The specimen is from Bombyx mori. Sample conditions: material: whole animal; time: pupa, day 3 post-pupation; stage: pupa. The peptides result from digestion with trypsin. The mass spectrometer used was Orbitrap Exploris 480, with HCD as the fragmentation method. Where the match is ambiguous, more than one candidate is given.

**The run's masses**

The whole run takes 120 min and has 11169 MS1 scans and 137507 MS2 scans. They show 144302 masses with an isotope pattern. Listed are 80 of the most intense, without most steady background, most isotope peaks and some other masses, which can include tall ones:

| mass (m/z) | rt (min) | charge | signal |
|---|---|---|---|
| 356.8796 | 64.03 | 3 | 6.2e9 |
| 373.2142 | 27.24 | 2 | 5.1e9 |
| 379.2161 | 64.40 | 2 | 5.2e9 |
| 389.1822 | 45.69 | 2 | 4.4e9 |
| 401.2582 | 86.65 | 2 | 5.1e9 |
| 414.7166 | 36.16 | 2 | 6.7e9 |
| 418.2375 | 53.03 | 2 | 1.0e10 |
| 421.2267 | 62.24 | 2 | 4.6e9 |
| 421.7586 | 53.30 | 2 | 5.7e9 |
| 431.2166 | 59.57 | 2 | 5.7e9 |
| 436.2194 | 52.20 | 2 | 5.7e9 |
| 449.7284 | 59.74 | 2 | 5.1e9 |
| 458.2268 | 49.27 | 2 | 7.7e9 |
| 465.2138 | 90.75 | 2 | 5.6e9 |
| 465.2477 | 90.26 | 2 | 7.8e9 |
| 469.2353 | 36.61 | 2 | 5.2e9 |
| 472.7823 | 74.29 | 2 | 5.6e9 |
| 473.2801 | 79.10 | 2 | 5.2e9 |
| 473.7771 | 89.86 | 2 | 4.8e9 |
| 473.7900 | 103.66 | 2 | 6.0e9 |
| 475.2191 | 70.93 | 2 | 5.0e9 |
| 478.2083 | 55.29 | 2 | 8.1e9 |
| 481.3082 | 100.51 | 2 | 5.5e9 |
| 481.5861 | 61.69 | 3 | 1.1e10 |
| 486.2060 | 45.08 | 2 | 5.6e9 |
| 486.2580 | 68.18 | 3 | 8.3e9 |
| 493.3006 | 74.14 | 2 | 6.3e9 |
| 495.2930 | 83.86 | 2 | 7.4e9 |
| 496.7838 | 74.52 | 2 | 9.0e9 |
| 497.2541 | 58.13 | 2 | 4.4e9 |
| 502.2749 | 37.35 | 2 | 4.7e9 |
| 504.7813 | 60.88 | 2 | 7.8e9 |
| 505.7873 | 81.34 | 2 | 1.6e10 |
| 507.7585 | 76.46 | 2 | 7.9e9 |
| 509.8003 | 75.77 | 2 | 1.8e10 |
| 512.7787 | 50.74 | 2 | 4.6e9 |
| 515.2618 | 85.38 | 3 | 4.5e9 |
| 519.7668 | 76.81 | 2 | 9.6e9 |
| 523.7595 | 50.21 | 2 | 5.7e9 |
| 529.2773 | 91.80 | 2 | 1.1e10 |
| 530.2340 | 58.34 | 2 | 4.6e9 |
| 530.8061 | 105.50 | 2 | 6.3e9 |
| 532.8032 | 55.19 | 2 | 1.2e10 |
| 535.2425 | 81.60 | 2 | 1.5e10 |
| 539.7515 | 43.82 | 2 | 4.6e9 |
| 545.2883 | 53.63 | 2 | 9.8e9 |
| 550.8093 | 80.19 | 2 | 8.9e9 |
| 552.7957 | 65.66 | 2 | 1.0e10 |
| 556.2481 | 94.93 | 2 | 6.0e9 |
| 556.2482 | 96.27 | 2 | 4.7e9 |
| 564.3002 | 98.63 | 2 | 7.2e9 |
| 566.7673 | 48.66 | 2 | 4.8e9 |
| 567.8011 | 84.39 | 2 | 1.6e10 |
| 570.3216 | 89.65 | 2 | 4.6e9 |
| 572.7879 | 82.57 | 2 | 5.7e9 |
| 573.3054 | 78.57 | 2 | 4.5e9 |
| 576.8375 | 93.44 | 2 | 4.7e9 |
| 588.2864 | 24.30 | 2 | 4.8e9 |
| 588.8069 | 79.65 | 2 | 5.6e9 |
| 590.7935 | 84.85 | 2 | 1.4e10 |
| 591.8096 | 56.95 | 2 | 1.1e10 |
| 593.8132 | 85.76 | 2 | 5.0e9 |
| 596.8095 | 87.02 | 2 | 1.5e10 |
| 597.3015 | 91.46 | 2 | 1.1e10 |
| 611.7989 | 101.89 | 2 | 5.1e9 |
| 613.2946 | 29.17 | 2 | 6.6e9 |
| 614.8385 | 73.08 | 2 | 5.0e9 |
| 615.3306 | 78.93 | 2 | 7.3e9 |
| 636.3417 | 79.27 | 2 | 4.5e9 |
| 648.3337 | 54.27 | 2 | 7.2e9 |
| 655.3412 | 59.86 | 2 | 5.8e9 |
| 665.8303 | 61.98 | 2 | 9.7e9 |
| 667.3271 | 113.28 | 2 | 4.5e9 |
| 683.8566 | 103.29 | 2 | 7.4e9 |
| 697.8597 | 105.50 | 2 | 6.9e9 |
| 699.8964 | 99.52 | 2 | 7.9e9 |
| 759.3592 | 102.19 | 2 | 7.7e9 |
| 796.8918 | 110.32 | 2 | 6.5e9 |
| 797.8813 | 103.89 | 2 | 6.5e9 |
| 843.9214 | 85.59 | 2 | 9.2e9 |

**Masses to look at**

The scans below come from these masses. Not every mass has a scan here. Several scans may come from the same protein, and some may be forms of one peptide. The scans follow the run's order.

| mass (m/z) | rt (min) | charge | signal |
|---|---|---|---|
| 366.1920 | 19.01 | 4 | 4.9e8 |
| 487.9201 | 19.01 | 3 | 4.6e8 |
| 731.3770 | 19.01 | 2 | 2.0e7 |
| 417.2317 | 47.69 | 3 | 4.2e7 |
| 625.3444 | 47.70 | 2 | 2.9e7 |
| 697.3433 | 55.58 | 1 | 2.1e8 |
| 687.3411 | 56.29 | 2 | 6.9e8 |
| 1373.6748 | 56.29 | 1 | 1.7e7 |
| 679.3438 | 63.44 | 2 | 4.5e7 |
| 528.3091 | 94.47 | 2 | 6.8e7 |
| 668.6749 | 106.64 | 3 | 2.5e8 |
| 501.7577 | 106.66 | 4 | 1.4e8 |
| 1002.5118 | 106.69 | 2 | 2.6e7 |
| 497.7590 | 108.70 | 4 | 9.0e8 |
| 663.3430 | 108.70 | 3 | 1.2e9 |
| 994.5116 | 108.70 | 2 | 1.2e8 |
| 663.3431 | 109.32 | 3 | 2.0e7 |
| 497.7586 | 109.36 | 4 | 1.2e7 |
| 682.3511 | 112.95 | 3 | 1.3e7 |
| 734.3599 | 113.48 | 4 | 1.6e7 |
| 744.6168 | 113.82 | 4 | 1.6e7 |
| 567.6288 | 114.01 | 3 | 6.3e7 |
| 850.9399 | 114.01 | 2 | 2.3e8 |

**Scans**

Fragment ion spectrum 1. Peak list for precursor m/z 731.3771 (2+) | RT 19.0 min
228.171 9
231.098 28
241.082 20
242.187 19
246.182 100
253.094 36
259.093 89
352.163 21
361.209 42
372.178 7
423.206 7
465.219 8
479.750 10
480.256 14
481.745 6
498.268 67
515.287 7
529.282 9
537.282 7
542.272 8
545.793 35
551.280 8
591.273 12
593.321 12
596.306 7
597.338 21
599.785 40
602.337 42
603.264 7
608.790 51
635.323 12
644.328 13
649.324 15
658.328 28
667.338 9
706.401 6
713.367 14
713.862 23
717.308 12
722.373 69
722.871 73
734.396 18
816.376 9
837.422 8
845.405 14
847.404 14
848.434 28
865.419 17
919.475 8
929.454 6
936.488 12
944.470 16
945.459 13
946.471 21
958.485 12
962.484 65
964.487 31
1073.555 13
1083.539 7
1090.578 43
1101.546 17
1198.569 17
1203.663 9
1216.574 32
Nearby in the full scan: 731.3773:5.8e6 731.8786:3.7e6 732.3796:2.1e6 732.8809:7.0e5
Assignment: EEIKNNHVHDVK
How sure: 0.99
Protein: a variant or close relative of Sex-specific storage-protein 2 (SP2, P20613)
Annotated peaks:
mz,ion
246.182,y_2
259.093,b_2
722.871,precursor-17(2+)
722.373,precursor-18(2+)
498.268,y_4
962.484,y_8
608.790,b_10(2+)
1090.578,y_9
602.337,y_10(2+)
361.209,y_3
599.785,b_10-18(2+)
253.094,internal HD
545.793,y_9(2+)
1216.574,b_10
964.487,b_8
658.328,b_11(2+)
848.434,y_7
231.098,a_2
352.163,internal VHD
597.338,y_5
946.471,b_8-18
241.082,b_2-18
242.187,internal IK
734.396,y_6
1101.546,b_9
865.419,b_7
1198.569,b_10-18
944.470,y_8-18
649.324,b_11-18(2+)
480.256,y_4-18
847.404,b_7-18
1073.555,y_9-17
945.459,y_8-17
936.488,a_8
228.171,y_2-18
1203.663,y_10
551.280,b_9(2+)
542.272,b_9-18(2+)
837.422,a_7
465.219,internal NNHV
372.178,b_3
596.306,b_5-18
1083.539,b_9-18
537.282,y_9-17(2+)
481.745,y_8(2+)

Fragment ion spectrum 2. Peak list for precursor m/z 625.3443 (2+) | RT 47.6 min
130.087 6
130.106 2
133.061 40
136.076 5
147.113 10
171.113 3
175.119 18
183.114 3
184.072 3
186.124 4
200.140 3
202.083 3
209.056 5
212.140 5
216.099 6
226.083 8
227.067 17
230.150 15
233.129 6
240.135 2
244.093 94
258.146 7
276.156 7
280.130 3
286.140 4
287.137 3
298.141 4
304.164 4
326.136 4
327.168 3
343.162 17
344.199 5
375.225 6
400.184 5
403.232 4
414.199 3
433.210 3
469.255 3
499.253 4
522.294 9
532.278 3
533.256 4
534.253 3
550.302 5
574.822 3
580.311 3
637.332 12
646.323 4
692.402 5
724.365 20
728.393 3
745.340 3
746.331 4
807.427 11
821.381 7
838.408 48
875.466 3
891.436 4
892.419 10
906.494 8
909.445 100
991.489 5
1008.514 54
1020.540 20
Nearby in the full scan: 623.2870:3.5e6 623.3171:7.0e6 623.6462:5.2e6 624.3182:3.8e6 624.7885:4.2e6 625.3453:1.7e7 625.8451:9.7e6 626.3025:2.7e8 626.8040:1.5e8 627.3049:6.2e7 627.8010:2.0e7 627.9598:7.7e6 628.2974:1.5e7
Assignment: TKNVDAVFVEK
How sure: 0.99
Protein: a variant or close relative of Sex-specific storage-protein 2 (SP2, P20613)
Annotated peaks:
mz,ion
1020.540,y_9
230.150,b_2
807.427,y_7
147.113,y_1
522.294,y_4
906.494,y_8
258.146,y_2-18
276.156,y_2
375.225,y_3
130.087,y_1-17
212.140,b_2-18
692.402,y_6
728.393,b_7
574.822,y_10(2+)
875.466,b_8
327.168,b_3-17
Apparently also in the isolation window: DQVANSSFVER/2 at m/z 626.30, with y_1 175.119, b_2 244.093, y_2 304.164, b_3 343.162, y_3 403.232, b_4 414.199, y_4 550.302, y_5 637.332, y_6 724.365, y_7 838.408, y_8 909.445, y_9 1008.514

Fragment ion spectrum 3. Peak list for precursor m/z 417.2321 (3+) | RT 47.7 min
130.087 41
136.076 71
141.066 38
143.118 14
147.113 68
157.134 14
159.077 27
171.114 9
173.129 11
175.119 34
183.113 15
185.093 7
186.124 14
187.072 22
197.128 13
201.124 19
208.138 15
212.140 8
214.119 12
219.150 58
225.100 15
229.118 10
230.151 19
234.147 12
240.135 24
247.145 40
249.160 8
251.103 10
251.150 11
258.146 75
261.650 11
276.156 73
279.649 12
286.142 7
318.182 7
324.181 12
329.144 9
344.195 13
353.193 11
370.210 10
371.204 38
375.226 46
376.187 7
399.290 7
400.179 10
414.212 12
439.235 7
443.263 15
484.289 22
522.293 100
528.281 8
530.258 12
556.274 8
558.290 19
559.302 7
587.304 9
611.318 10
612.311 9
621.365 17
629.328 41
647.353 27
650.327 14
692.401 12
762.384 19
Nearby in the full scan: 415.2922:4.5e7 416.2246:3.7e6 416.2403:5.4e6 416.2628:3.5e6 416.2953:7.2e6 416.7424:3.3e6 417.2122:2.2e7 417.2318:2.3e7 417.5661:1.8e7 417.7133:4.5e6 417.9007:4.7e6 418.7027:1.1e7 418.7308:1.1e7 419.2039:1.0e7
Same neutral mass as scan 2, at another charge and at about the same time. Shared peaks include that scan's b_2, y_1, y_2, y_3, y_4 and y_6.
Assignment: TKNVDAVFVEK
How sure: 0.99
Protein: a variant or close relative of Sex-specific storage-protein 2 (SP2, P20613)
Annotated peaks:
mz,ion
522.293,y_4
258.146,y_2-18
276.156,y_2
147.113,y_1
219.150,internal VF-28
375.226,y_3
629.328,b_6
130.087,y_1-17
247.145,internal VF
159.077,internal DA-28
187.072,internal DA
230.151,b_2
201.124,internal VE-28
558.290,b_5
621.365,y_5
443.263,b_4
143.118,internal AV-28
186.124,internal NV-28
344.195,b_3
692.401,y_6
214.119,internal NV
279.649,b_5(2+)
261.650,y_4(2+)
611.318,b_6-18
229.118,internal VE
171.114,internal AV
329.144,internal NVD
212.140,b_2-18
286.142,internal VDA
318.182,internal AVF
376.187,internal FVE

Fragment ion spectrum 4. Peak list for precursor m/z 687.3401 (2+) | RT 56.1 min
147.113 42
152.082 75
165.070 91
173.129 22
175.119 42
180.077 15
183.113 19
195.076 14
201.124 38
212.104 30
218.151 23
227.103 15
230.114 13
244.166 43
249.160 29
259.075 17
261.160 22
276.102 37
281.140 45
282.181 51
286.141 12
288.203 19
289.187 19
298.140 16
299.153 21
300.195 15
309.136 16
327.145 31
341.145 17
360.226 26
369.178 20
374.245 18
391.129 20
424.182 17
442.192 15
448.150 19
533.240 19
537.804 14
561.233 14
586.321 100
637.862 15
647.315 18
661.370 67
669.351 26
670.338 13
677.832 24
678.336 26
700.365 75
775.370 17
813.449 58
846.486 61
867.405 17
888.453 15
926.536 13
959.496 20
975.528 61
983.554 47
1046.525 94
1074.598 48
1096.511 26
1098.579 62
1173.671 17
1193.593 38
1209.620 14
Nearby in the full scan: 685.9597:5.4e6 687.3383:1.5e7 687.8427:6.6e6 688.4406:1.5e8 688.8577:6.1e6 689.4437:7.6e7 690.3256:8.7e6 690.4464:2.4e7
Assignment: M(+15.99)QDGLINPEAAAK
How sure: 0.99
Protein: a variant or close relative of Sex-specific storage-protein 2 (SP2, P20613)
Annotated peaks:
mz,ion
586.321,y_6
700.365,y_7
1098.579,y_11
813.449,y_8
983.554,y_10
147.113,y_1
201.124,y_2-17
276.102,b_2
212.104,b_2-64
678.336,precursor-18(2+)
360.226,y_4
218.151,y_2
391.129,b_3
369.178,internal PEAA
289.187,y_3
533.240,a_5
448.150,b_4
867.405,b_8-18
341.145,internal NPE
259.075,b_2-17
298.140,internal PEA
1209.620,y_12-17
561.233,b_5
926.536,y_9
286.141,internal DGL

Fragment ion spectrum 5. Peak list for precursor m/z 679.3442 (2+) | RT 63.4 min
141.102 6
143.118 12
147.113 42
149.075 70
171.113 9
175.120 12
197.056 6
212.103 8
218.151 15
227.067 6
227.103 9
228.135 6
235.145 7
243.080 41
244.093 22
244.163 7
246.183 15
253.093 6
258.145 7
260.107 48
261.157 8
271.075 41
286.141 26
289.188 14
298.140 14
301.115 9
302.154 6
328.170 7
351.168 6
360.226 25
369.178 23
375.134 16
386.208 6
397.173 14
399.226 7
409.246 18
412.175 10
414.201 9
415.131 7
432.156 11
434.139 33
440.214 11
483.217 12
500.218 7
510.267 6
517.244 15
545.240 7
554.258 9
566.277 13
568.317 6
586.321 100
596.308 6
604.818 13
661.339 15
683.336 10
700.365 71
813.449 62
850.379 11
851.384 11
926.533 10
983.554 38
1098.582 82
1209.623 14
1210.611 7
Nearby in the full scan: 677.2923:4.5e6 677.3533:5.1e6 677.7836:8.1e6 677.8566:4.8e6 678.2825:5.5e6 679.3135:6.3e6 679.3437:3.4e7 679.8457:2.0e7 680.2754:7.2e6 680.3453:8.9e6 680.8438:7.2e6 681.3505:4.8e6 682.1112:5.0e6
Against scan 4, the neutral mass is about 15.99 Da lighter. The peaks in common include scan 4's y_3, y_4, y_6, y_7, y_8, y_9, y_10 and y_11. Moved by the same mass: that scan's b_2 to 260.107, b_3 to 375.134, b_4 to 432.156, b_5 to 545.240.
Assignment: MQDGLINPEAAAK
How sure: 0.99
Protein: a variant or close relative of Sex-specific storage-protein 2 (SP2, P20613)
Annotated peaks:
mz,ion
586.321,y_6
1098.582,y_11
700.365,y_7
813.449,y_8
260.107,b_2
147.113,y_1
243.080,b_2-17
983.554,y_10
286.141,internal DGL
360.226,y_4
369.178,internal PEAA
244.093,internal QD
375.134,b_3
517.244,a_5
218.151,y_2
289.188,y_3
1209.623,y_12-17
298.140,internal PEA
604.818,y_12-18(2+)
143.118,internal GL-28
440.214,internal PEAAA
432.156,b_4
926.533,y_9
683.336,y_7-17
301.115,internal QDG
171.113,internal GL
227.103,internal PE
414.201,internal QDGL
212.103,internal NP
415.131,b_4-17
399.226,internal DGLI
545.240,b_5
228.135,internal IN

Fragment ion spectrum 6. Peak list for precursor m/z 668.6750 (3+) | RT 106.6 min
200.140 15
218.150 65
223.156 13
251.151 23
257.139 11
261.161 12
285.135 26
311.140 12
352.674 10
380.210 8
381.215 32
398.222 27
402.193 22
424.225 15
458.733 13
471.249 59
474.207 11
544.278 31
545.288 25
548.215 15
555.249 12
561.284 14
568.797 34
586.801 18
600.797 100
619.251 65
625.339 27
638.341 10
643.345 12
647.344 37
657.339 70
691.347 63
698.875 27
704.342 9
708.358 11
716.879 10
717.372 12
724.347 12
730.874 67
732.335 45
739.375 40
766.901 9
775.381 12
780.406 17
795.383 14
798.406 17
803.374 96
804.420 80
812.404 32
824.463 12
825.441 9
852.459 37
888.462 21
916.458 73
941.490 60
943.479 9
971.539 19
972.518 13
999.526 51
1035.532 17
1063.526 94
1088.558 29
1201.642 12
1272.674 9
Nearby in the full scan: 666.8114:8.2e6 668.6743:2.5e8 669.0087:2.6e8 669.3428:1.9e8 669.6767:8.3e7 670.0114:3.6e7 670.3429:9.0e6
Assignment: M(+15.99)RDEAIALFHLFYYAK
How sure: 0.99
Protein: a variant or close relative of Sex-specific storage-protein 2 (SP2, P20613)
Annotated peaks:
mz,ion
600.797,b_10(2+)
803.374,b_7
1063.526,b_9
916.458,b_8
657.339,b_11(2+)
730.874,b_12(2+)
218.150,y_2
619.251,b_5
691.347,y_5
941.490,y_7
471.249,y_7(2+)
999.526,b_9-64
732.335,b_6
739.375,b_7-64
647.344,precursor-64(3+)
852.459,b_8-64
381.215,y_3
812.404,b_13(2+)
544.278,y_4
1088.558,y_8
398.222,internal LFH
285.135,internal FH
545.288,internal FHLF
251.151,internal HL
402.193,b_7(2+)
888.462,a_8
1035.532,a_9
200.140,y_2-18
424.225,internal LFY
548.215,b_4
561.284,internal HLFY
458.733,b_8(2+)
223.156,internal HL-28
261.161,internal LF
775.381,a_7
311.140,internal FY
1201.642,y_9
257.139,internal FH-28
1272.674,y_10
704.342,a_6

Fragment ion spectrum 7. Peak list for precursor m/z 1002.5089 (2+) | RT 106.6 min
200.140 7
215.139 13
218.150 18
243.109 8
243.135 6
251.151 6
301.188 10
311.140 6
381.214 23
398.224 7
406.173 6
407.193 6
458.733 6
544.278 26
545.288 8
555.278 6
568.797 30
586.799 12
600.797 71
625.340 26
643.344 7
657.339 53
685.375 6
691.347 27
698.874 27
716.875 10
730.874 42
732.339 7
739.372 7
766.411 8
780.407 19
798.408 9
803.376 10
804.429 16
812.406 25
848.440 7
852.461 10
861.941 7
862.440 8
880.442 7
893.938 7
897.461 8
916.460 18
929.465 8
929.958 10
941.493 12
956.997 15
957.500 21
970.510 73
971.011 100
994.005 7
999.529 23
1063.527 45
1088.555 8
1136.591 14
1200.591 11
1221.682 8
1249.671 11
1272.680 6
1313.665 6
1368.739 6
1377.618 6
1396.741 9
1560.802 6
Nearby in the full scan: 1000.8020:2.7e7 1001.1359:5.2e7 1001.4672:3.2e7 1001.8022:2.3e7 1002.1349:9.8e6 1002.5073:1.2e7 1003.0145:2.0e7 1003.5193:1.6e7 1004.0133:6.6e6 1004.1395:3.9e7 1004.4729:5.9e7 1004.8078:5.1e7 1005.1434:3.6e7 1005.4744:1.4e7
The same neutral mass as scan 6, at another charge and at about the same time. Shared peaks include that scan's b_13(2+), y_2, y_3, y_4, y_5, y_7, y_8 and y_10.
Assignment: M(+15.99)RDEAIALFHLFYYAK
How sure: 0.99
Protein: a variant or close relative of Sex-specific storage-protein 2 (SP2, P20613)
Annotated peaks:
mz,ion
971.011,precursor-64(2+) iso1
970.510,precursor-64(2+)
600.797,b_10(2+)
657.339,b_11(2+)
1063.527,b_9
730.874,b_12(2+)
691.347,y_5
544.278,y_4
812.406,b_13(2+)
999.529,b_9-64
381.214,y_3
218.150,y_2
916.460,b_8
804.429,y_6
1136.591,b_10-64
941.493,y_7
1249.671,b_11-64
1200.591,b_10
852.461,b_8-64
803.376,b_7
1396.741,b_12-64
1088.555,y_8
545.288,internal FHLF
893.938,b_14(2+)
732.339,b_6
994.005,precursor-17(2+)
739.372,b_7-64
200.140,y_2-18
458.733,b_8(2+)
251.151,internal HL
1368.739,y_11-17
1313.665,b_11
1272.680,y_10
311.140,internal FY

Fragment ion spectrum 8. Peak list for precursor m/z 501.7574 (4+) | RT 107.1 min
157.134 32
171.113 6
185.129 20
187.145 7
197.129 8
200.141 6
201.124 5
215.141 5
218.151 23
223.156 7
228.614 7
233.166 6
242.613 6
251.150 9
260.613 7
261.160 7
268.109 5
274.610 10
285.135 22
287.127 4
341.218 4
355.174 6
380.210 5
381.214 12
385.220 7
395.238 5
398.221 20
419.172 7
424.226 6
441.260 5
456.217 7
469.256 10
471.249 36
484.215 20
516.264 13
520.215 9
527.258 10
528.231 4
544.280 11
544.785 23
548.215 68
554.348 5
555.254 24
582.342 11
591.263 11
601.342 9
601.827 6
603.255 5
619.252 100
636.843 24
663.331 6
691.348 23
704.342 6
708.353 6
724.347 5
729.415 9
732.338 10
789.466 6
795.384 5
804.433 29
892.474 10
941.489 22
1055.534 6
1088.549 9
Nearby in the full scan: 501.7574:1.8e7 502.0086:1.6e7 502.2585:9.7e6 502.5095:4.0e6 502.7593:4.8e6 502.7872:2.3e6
The same neutral mass as scan 6, at another charge and at about the same time. Shared peaks include scan 6's b_6, y_2, y_3, y_4, y_5, y_7, y_7(2+) and y_8.
Assignment: M(+15.99)RDEAIALFHLFYYAK
How sure: 0.99
Protein: a variant or close relative of Sex-specific storage-protein 2 (SP2, P20613)
Annotated peaks:
mz,ion
619.252,b_5
548.215,b_4
471.249,y_7(2+)
157.134,internal AI-28
804.433,y_6
636.843,y_10(2+)
555.254,b_5-64
691.348,y_5
544.785,y_8(2+)
218.151,y_2
941.489,y_7
285.135,internal FH
185.129,internal AI
484.215,b_4-64
398.221,internal LFH
381.214,y_3
544.280,y_4
527.258,y_4-17
274.610,b_4(2+)
732.338,b_6
469.256,internal ALFH
1088.549,y_8
251.150,internal HL
261.160,internal LF
223.156,internal HL-28
419.172,b_3
200.141,y_2-18
704.342,a_6
424.226,internal LFY
355.174,b_3-64
233.166,internal LF-28
201.124,y_2-17

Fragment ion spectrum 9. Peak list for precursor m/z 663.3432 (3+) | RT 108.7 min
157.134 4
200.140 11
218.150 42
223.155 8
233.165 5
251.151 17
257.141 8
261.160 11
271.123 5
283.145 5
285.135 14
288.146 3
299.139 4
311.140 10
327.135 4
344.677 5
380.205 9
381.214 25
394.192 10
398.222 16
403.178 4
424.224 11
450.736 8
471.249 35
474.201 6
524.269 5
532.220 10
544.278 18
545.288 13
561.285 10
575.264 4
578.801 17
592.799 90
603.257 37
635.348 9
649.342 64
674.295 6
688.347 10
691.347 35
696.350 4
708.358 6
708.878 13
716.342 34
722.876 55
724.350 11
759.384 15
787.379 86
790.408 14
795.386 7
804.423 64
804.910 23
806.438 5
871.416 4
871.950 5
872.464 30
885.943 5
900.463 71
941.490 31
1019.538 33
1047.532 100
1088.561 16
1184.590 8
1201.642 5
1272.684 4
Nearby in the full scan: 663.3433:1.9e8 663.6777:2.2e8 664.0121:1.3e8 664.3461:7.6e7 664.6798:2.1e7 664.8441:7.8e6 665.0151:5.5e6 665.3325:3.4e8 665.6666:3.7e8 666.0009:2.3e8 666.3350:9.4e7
Relative to scan 8, the neutral mass is about 15.99 Da lighter. The peaks in common include scan 8's y_2, y_3, y_4, y_5, y_6, y_7, y_7(2+) and y_8. Moved by the same mass: that scan's b_3 to 403.178, b_4 to 532.220, b_5 to 603.257, b_6 to 716.342.
Assignment: MRDEAIALFHLFYYAK
How sure: 0.99
Protein: a variant or close relative of Sex-specific storage-protein 2 (SP2, P20613)
Annotated peaks:
mz,ion
1047.532,b_9
592.799,b_10(2+)
787.379,b_7
900.463,b_8
649.342,b_11(2+)
804.423,y_6
722.876,b_12(2+)
218.150,y_2
603.257,b_5
471.249,y_7(2+)
691.347,y_5
716.342,b_6
1019.538,a_9
941.490,y_7
872.464,a_8
381.214,y_3
544.278,y_4
251.151,internal HL
398.222,internal LFH
1088.561,y_8
759.384,a_7
285.135,internal FH
545.288,internal FHLF
424.224,internal LFY
200.140,y_2-18
261.160,internal LF
311.140,internal FY
532.220,b_4
561.285,internal HLFY
394.192,b_7(2+)
688.347,a_6
223.155,internal HL-28
257.141,internal FH-28
1184.590,b_10
450.736,b_8(2+)
474.201,internal FYY
233.165,internal LF-28
1201.642,y_9
283.145,internal FY-28
524.269,b_9(2+)
271.123,b_2-17
885.943,b_14(2+)
403.178,b_3
327.135,internal YY
1272.684,y_10
299.139,internal YY-28
575.264,a_5
288.146,b_2

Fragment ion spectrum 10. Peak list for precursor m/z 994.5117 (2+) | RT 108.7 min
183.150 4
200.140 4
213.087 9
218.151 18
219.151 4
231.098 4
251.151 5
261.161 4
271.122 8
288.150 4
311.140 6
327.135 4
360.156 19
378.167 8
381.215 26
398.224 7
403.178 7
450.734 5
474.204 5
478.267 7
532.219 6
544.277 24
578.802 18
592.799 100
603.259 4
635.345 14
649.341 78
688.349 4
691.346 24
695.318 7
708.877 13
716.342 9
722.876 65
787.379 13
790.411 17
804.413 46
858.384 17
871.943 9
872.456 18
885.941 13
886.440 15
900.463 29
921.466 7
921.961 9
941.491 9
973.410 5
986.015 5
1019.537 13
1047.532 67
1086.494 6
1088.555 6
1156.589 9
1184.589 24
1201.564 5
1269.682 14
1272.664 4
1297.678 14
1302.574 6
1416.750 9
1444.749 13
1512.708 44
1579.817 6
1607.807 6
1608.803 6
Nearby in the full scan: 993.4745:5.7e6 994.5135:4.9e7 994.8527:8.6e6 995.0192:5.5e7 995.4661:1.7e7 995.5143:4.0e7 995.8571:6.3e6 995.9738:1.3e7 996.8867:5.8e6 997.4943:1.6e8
Same neutral mass as scan 9, in a different charge state and at about the same time. Shared peaks include that scan's b_12(2+), b_14(2+), y_2, y_3, y_4, y_5, y_7 and y_8.
Assignment: MRDEAIALFHLFYYAK
How sure: 0.99
Protein: a variant or close relative of Sex-specific storage-protein 2 (SP2, P20613)
Annotated peaks:
mz,ion
592.799,b_10(2+)
649.341,b_11(2+)
1047.532,b_9
722.876,b_12(2+)
900.463,b_8
381.215,y_3
691.346,y_5
544.277,y_4
1184.589,b_10
218.151,y_2
886.440,b_14(2+) iso1
1297.678,b_11
1269.682,a_11
787.379,b_7
1444.749,b_12
1019.537,a_9
885.941,b_14(2+)
921.961,b_15(2+) iso1
941.491,y_7
1416.750,a_12
716.342,b_6
1156.589,a_10
271.122,b_2-17
921.466,b_15(2+)
403.178,b_3
1608.803,b_13 iso1
532.219,b_4
1579.817,a_13
311.140,internal FY
1088.555,y_8
1607.807,b_13
474.204,internal FYY
251.151,internal HL
450.734,b_8(2+)
288.150,b_2
327.135,internal YY
261.161,internal LF
688.349,a_6
603.259,b_5
200.140,y_2-18

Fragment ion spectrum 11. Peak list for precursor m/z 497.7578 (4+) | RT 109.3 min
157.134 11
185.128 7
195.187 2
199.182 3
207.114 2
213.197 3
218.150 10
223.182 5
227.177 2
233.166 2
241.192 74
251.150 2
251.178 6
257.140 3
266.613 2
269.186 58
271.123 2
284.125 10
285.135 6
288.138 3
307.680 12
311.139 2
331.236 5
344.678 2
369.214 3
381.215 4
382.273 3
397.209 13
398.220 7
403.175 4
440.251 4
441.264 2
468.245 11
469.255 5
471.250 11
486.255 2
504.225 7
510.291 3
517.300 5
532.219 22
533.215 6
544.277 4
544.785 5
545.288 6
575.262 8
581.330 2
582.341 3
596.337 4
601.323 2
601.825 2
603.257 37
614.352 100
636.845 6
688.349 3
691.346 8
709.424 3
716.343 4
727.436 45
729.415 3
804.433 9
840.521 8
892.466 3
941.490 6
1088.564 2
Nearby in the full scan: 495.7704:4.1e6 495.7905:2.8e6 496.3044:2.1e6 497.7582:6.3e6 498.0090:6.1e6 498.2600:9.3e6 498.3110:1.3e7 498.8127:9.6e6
Same neutral mass as scan 9, in a different charge state. Shared peaks include that scan's y_2, y_3, y_4, y_5, y_6, y_7, y_7(2+) and y_8.
Assignment: MRDEAIALFHLFYYAK
How sure: 0.99
Protein: a variant or close relative of Sex-specific storage-protein 2 (SP2, P20613)
Annotated peaks:
mz,ion
603.257,b_5
532.219,b_4
471.250,y_7(2+)
218.150,y_2
804.433,y_6
691.346,y_5
575.262,a_5
504.225,a_4
398.220,internal LFH
636.845,y_10(2+)
941.490,y_7
545.288,internal FHLF
544.785,y_8(2+)
469.255,internal ALFH
403.175,b_3
381.215,y_3
716.343,b_6
544.277,y_4
688.349,a_6
601.825,y_9(2+) iso1
266.613,b_4(2+)
601.323,y_9(2+)
1088.564,y_8
271.123,b_2-17

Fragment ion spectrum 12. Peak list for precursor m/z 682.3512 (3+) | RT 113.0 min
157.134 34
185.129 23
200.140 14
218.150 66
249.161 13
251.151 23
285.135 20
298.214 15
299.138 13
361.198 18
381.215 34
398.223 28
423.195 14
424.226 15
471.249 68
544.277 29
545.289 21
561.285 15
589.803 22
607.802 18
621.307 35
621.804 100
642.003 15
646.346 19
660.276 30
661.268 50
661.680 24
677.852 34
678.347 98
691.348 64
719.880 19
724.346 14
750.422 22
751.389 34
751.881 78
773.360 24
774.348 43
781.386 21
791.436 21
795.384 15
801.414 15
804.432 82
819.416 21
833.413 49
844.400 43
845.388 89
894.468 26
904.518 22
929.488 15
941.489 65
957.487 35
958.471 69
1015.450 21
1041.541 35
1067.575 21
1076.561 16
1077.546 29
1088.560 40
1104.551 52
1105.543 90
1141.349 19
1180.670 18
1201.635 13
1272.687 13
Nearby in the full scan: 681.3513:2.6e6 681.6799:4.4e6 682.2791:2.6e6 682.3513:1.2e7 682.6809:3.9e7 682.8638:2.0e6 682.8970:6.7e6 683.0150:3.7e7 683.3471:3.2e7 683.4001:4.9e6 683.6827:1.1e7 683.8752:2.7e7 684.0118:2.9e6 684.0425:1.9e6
Assignment: M(+57.02)RDEAIALFHLFYYAK
How sure: 0.40
Runners-up: MRDE(+57.02)AIALFHLFYYAK (0.15); MRD(+57.02)EAIALFHLFYYAK (0.10); (+57.02)-MRDEAIALFHLFYYAK (0.05); other (0.30)
These differ only in where the modification sits.
Protein: a variant or close relative of Sex-specific storage-protein 2 (SP2, P20613), if the peptide is right
Annotated peaks, assuming the first:
mz,ion
804.432,y_6
471.249,y_7(2+)
218.150,y_2
941.489,y_7
691.348,y_5
1104.551,b_9
844.400,b_7
1088.560,y_8
621.307,b_10(2+)
957.487,b_8
751.389,b_12(2+)
677.852,b_11(2+)
381.215,y_3
660.276,b_5
544.277,y_4
398.223,internal LFH
773.360,b_6
545.289,internal FHLF
1076.561,a_9
298.214,internal IAL
561.285,internal HLFY
929.488,a_8
424.226,internal LFY
200.140,y_2-18
1272.687,y_10
1201.635,y_9

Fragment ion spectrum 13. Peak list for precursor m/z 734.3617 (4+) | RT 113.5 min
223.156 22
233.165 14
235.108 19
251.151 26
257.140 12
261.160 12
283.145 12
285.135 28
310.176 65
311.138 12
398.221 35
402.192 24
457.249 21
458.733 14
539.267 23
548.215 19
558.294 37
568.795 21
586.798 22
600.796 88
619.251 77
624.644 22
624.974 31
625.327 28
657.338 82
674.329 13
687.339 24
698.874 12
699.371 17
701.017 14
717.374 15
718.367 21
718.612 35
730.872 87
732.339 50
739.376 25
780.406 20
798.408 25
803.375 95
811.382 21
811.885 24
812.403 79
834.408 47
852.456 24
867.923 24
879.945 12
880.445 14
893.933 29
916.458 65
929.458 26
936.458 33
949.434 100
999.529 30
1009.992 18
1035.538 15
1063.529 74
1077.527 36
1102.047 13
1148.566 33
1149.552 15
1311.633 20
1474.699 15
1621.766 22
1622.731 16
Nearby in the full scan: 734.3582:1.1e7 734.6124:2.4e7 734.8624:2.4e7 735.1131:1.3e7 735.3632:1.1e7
Against scan 7, the neutral mass is about 930.41 Da heavier. Recurring here: that scan's b_8, b_8(2+), b_9, b_10(2+), b_11(2+), b_12(2+), b_13(2+) and b_14(2+). Moved by the same mass: scan 7's y_2 to 1148.566 (y_9 here), y_3 to 1311.633 (y_10 here), y_4 to 1474.699 (y_11 here), y_5 to 1621.766 (y_12 here).
Assignment: M(+15.99)RDEAIALFHLFYYAKDFETFYK
How sure: 0.99
Protein: a variant or close relative of Sex-specific storage-protein 2 (SP2, P20613)
Annotated peaks:
mz,ion
949.434,y_7
803.375,b_7
600.796,b_10(2+)
730.872,b_12(2+)
657.338,b_11(2+)
812.403,b_13(2+)
619.251,b_5
1063.529,b_9
916.458,b_8
310.176,y_2
732.339,b_6
834.408,y_6
558.294,y_4
1077.527,y_8
718.612,precursor-64(4+) iso1
398.221,internal LFH
936.458,y_14(2+)
1148.566,y_9
624.974,y_14(3+) iso1
999.529,b_9-64
893.933,b_14(2+)
285.135,internal FH
929.458,b_15(2+)
251.151,internal HL
739.376,b_7-64
811.885,y_12(2+) iso1
402.192,b_7(2+)
852.456,b_8-64
867.923,y_13(2+)
687.339,y_5
539.267,y_8(2+)
223.156,internal HL-28
624.644,y_14(3+)
1621.766,y_12
457.249,y_3
811.382,y_12(2+)
718.367,precursor-64(4+)
1311.633,y_10
235.108,internal YA
548.215,b_4
1009.992,y_15(2+)
1474.699,y_11
1035.538,a_9
233.165,internal LF-28
701.017,b_17(3+)
458.733,b_8(2+)
1102.047,y_17(2+)
257.140,internal FH-28
261.160,internal LF
283.145,internal FY-28
311.138,internal FY

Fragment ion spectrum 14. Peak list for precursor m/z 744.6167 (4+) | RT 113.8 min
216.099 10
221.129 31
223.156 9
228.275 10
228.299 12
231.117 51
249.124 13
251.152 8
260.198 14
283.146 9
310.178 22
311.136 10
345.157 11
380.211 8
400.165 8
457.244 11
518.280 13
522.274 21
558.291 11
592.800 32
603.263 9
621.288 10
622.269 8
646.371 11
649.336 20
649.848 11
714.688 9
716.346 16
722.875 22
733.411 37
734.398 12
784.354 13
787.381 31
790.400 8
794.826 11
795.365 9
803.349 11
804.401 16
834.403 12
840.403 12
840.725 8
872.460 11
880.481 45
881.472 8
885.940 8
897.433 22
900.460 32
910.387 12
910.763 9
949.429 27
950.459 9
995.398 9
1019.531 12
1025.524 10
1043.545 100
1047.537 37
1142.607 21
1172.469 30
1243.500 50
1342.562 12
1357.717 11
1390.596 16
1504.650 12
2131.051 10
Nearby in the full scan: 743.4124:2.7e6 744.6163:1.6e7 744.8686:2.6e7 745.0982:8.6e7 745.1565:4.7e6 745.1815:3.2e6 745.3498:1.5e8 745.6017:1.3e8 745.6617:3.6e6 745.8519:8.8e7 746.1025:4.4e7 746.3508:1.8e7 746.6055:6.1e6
Relative to scan 13, the neutral mass is about 41.02 Da heavier. The peaks in common include that scan's y_2, y_3, y_4, y_6 and y_7. Moved by the same mass, divided by the ion's charge: scan 13's b_17(3+) to 714.688.
Assignment: MRDEAIALFHLFYYAK(+57.02)DFETFYK
How sure: 0.75
Runners-up: other (0.25)
Protein: a variant or close relative of Sex-specific storage-protein 2 (SP2, P20613), if the peptide is right
Annotated peaks:
mz,ion
1047.537,b_9
592.800,b_10(2+)
900.460,b_8
787.381,b_7
949.429,y_7
722.875,b_12(2+)
310.178,y_2
649.336,b_11(2+)
804.401,b_13(2+)
716.346,b_6
834.403,y_6
1019.531,a_9
840.403,b_20(3+)
558.291,y_4
457.244,y_3
714.688,b_17(3+)
603.263,b_5
885.940,b_14(2+)

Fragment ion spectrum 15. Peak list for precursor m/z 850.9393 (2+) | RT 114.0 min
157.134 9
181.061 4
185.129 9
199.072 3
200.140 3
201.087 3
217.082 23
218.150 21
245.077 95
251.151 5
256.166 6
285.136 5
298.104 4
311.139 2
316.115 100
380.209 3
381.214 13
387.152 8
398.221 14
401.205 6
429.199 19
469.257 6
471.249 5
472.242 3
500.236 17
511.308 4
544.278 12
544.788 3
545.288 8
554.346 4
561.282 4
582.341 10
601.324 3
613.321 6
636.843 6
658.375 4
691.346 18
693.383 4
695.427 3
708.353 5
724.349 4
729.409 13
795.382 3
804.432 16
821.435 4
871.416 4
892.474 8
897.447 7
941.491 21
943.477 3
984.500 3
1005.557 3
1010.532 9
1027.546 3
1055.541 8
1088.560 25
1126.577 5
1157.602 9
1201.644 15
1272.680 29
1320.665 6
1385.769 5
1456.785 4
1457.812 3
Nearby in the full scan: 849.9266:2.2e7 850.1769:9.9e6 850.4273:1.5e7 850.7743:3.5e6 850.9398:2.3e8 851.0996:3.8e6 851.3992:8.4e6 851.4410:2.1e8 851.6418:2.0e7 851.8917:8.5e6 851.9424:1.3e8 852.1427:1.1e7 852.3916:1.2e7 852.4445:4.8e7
Relative to scan 11, this peptide measures about 287.14 Da lighter. Shared peaks include that scan's y_5, y_6, y_7, y_7(2+), y_8, y_8(2+), y_9(2+) and y_10(2+). Shifted by that mass: scan 11's b_4 to 245.077 (b_2 here), b_5 to 316.115 (b_3 here), b_6 to 429.199 (b_4 here).
Assignment: DEAIALFHLFYYAK
How sure: 0.99
Protein: a variant or close relative of Sex-specific storage-protein 2 (SP2, P20613)
Annotated peaks:
mz,ion
316.115,b_3
245.077,b_2
1272.680,y_10
1088.560,y_8
217.082,a_2
218.150,y_2
941.491,y_7
429.199,b_4
691.346,y_5
500.236,b_5
804.432,y_6
1201.644,y_9
398.221,internal LFH
381.214,y_3
544.278,y_4
157.134,internal AI-28
1010.532,b_9
185.129,internal AI
1157.602,b_10
545.288,internal FHLF
897.447,b_8
469.257,internal ALFH
1320.665,b_11
636.843,y_10(2+)
401.205,a_4
256.166,internal AIA
613.321,b_6
285.136,internal FH
1385.769,y_11
471.249,y_7(2+)
251.151,internal HL
561.282,internal HLFY
693.383,y_11(2+)
511.308,internal LFHL
298.104,b_3-18
472.242,a_5
200.140,y_2-18
544.788,y_8(2+)
601.324,y_9(2+)
201.087,internal EA
311.139,internal FY

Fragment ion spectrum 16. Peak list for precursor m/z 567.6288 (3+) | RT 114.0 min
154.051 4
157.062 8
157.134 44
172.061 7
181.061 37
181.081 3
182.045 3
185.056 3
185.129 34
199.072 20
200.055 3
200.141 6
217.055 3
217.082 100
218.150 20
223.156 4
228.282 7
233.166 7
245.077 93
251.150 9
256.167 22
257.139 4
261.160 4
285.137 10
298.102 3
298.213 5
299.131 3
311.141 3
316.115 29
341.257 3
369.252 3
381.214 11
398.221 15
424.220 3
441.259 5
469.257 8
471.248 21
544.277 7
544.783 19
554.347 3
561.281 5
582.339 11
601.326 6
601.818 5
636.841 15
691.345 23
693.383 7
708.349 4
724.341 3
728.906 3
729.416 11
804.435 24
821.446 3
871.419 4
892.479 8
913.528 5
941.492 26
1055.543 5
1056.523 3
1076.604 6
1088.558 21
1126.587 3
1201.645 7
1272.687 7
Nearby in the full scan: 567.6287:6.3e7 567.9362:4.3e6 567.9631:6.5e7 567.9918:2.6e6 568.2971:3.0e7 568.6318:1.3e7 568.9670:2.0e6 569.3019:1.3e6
Same neutral mass as scan 15, in a different charge state and at about the same time. Recurring here: that scan's y_7(2+), y_8, y_8(2+), y_9, y_9(2+), y_10, y_10(2+) and y_11(2+).
Assignment: DEAIALFHLFYYAK
How sure: 0.99
Protein: a variant or close relative of Sex-specific storage-protein 2 (SP2, P20613)
Annotated peaks:
mz,ion
217.082,a_2
245.077,b_2
157.134,internal AI-28
185.129,internal AI
316.115,b_3
941.492,y_7
804.435,y_6
691.345,y_5
256.167,internal AIA
471.248,y_7(2+)
1088.558,y_8
218.150,y_2
544.783,y_8(2+)
636.841,y_10(2+)
398.221,internal LFH
381.214,y_3
285.137,internal FH
251.150,internal HL
469.257,internal ALFH
1272.687,y_10
544.277,y_4
1201.645,y_9
693.383,y_11(2+)
233.166,internal LF-28
601.326,y_9(2+)
200.141,y_2-18
298.213,internal IAL
561.281,internal HLFY
223.156,internal HL-28
261.160,internal LF
257.139,internal FH-28
311.141,internal FY
728.906,y_12(2+)
298.102,b_3-18
369.252,internal AIAL

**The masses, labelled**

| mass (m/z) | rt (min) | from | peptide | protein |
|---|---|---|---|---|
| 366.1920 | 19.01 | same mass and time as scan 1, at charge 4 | EEIKNNHVHDVK | a variant or close relative of SP2 |
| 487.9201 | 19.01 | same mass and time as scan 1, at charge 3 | EEIKNNHVHDVK | a variant or close relative of SP2 |
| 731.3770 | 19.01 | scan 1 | EEIKNNHVHDVK | a variant or close relative of SP2 |
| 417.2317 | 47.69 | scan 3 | TKNVDAVFVEK | a variant or close relative of SP2 |
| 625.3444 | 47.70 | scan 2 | TKNVDAVFVEK | a variant or close relative of SP2 |
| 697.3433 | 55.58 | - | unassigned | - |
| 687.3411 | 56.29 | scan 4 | M(+15.99)QDGLINPEAAAK | a variant or close relative of SP2 |
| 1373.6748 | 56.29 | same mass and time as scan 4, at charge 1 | M(+15.99)QDGLINPEAAAK | a variant or close relative of SP2 |
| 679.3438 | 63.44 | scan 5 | MQDGLINPEAAAK | a variant or close relative of SP2 |
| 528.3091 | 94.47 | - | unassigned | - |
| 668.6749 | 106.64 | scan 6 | M(+15.99)RDEAIALFHLFYYAK | a variant or close relative of SP2 |
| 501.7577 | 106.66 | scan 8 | M(+15.99)RDEAIALFHLFYYAK | a variant or close relative of SP2 |
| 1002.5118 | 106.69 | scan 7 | M(+15.99)RDEAIALFHLFYYAK | a variant or close relative of SP2 |
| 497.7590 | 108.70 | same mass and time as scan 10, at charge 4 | MRDEAIALFHLFYYAK | a variant or close relative of SP2 |
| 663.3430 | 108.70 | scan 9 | MRDEAIALFHLFYYAK | a variant or close relative of SP2 |
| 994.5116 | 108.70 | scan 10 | MRDEAIALFHLFYYAK | a variant or close relative of SP2 |
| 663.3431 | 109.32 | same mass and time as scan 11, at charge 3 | MRDEAIALFHLFYYAK | a variant or close relative of SP2 |
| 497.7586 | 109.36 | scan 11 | MRDEAIALFHLFYYAK | a variant or close relative of SP2 |
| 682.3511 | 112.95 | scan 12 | M(+57.02)RDEAIALFHLFYYAK (only a guess) | a variant or close relative of SP2, if the peptide is right |
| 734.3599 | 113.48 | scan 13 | M(+15.99)RDEAIALFHLFYYAKDFETFYK | a variant or close relative of SP2 |
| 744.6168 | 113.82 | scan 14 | MRDEAIALFHLFYYAK(+57.02)DFETFYK (uncertain) | a variant or close relative of SP2, if the peptide is right |
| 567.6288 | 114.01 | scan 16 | DEAIALFHLFYYAK | a variant or close relative of SP2 |
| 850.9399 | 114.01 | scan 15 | DEAIALFHLFYYAK | a variant or close relative of SP2 |

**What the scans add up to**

- Scans 1, 2, 3, 4, 5, 6, 7, 8, 9, 10, 11, 13, 15 and 16: 6 peptides of Sex-specific storage-protein 2 (SP2, P20613) or of its close relatives. Scans 12 and 14 may belong here too.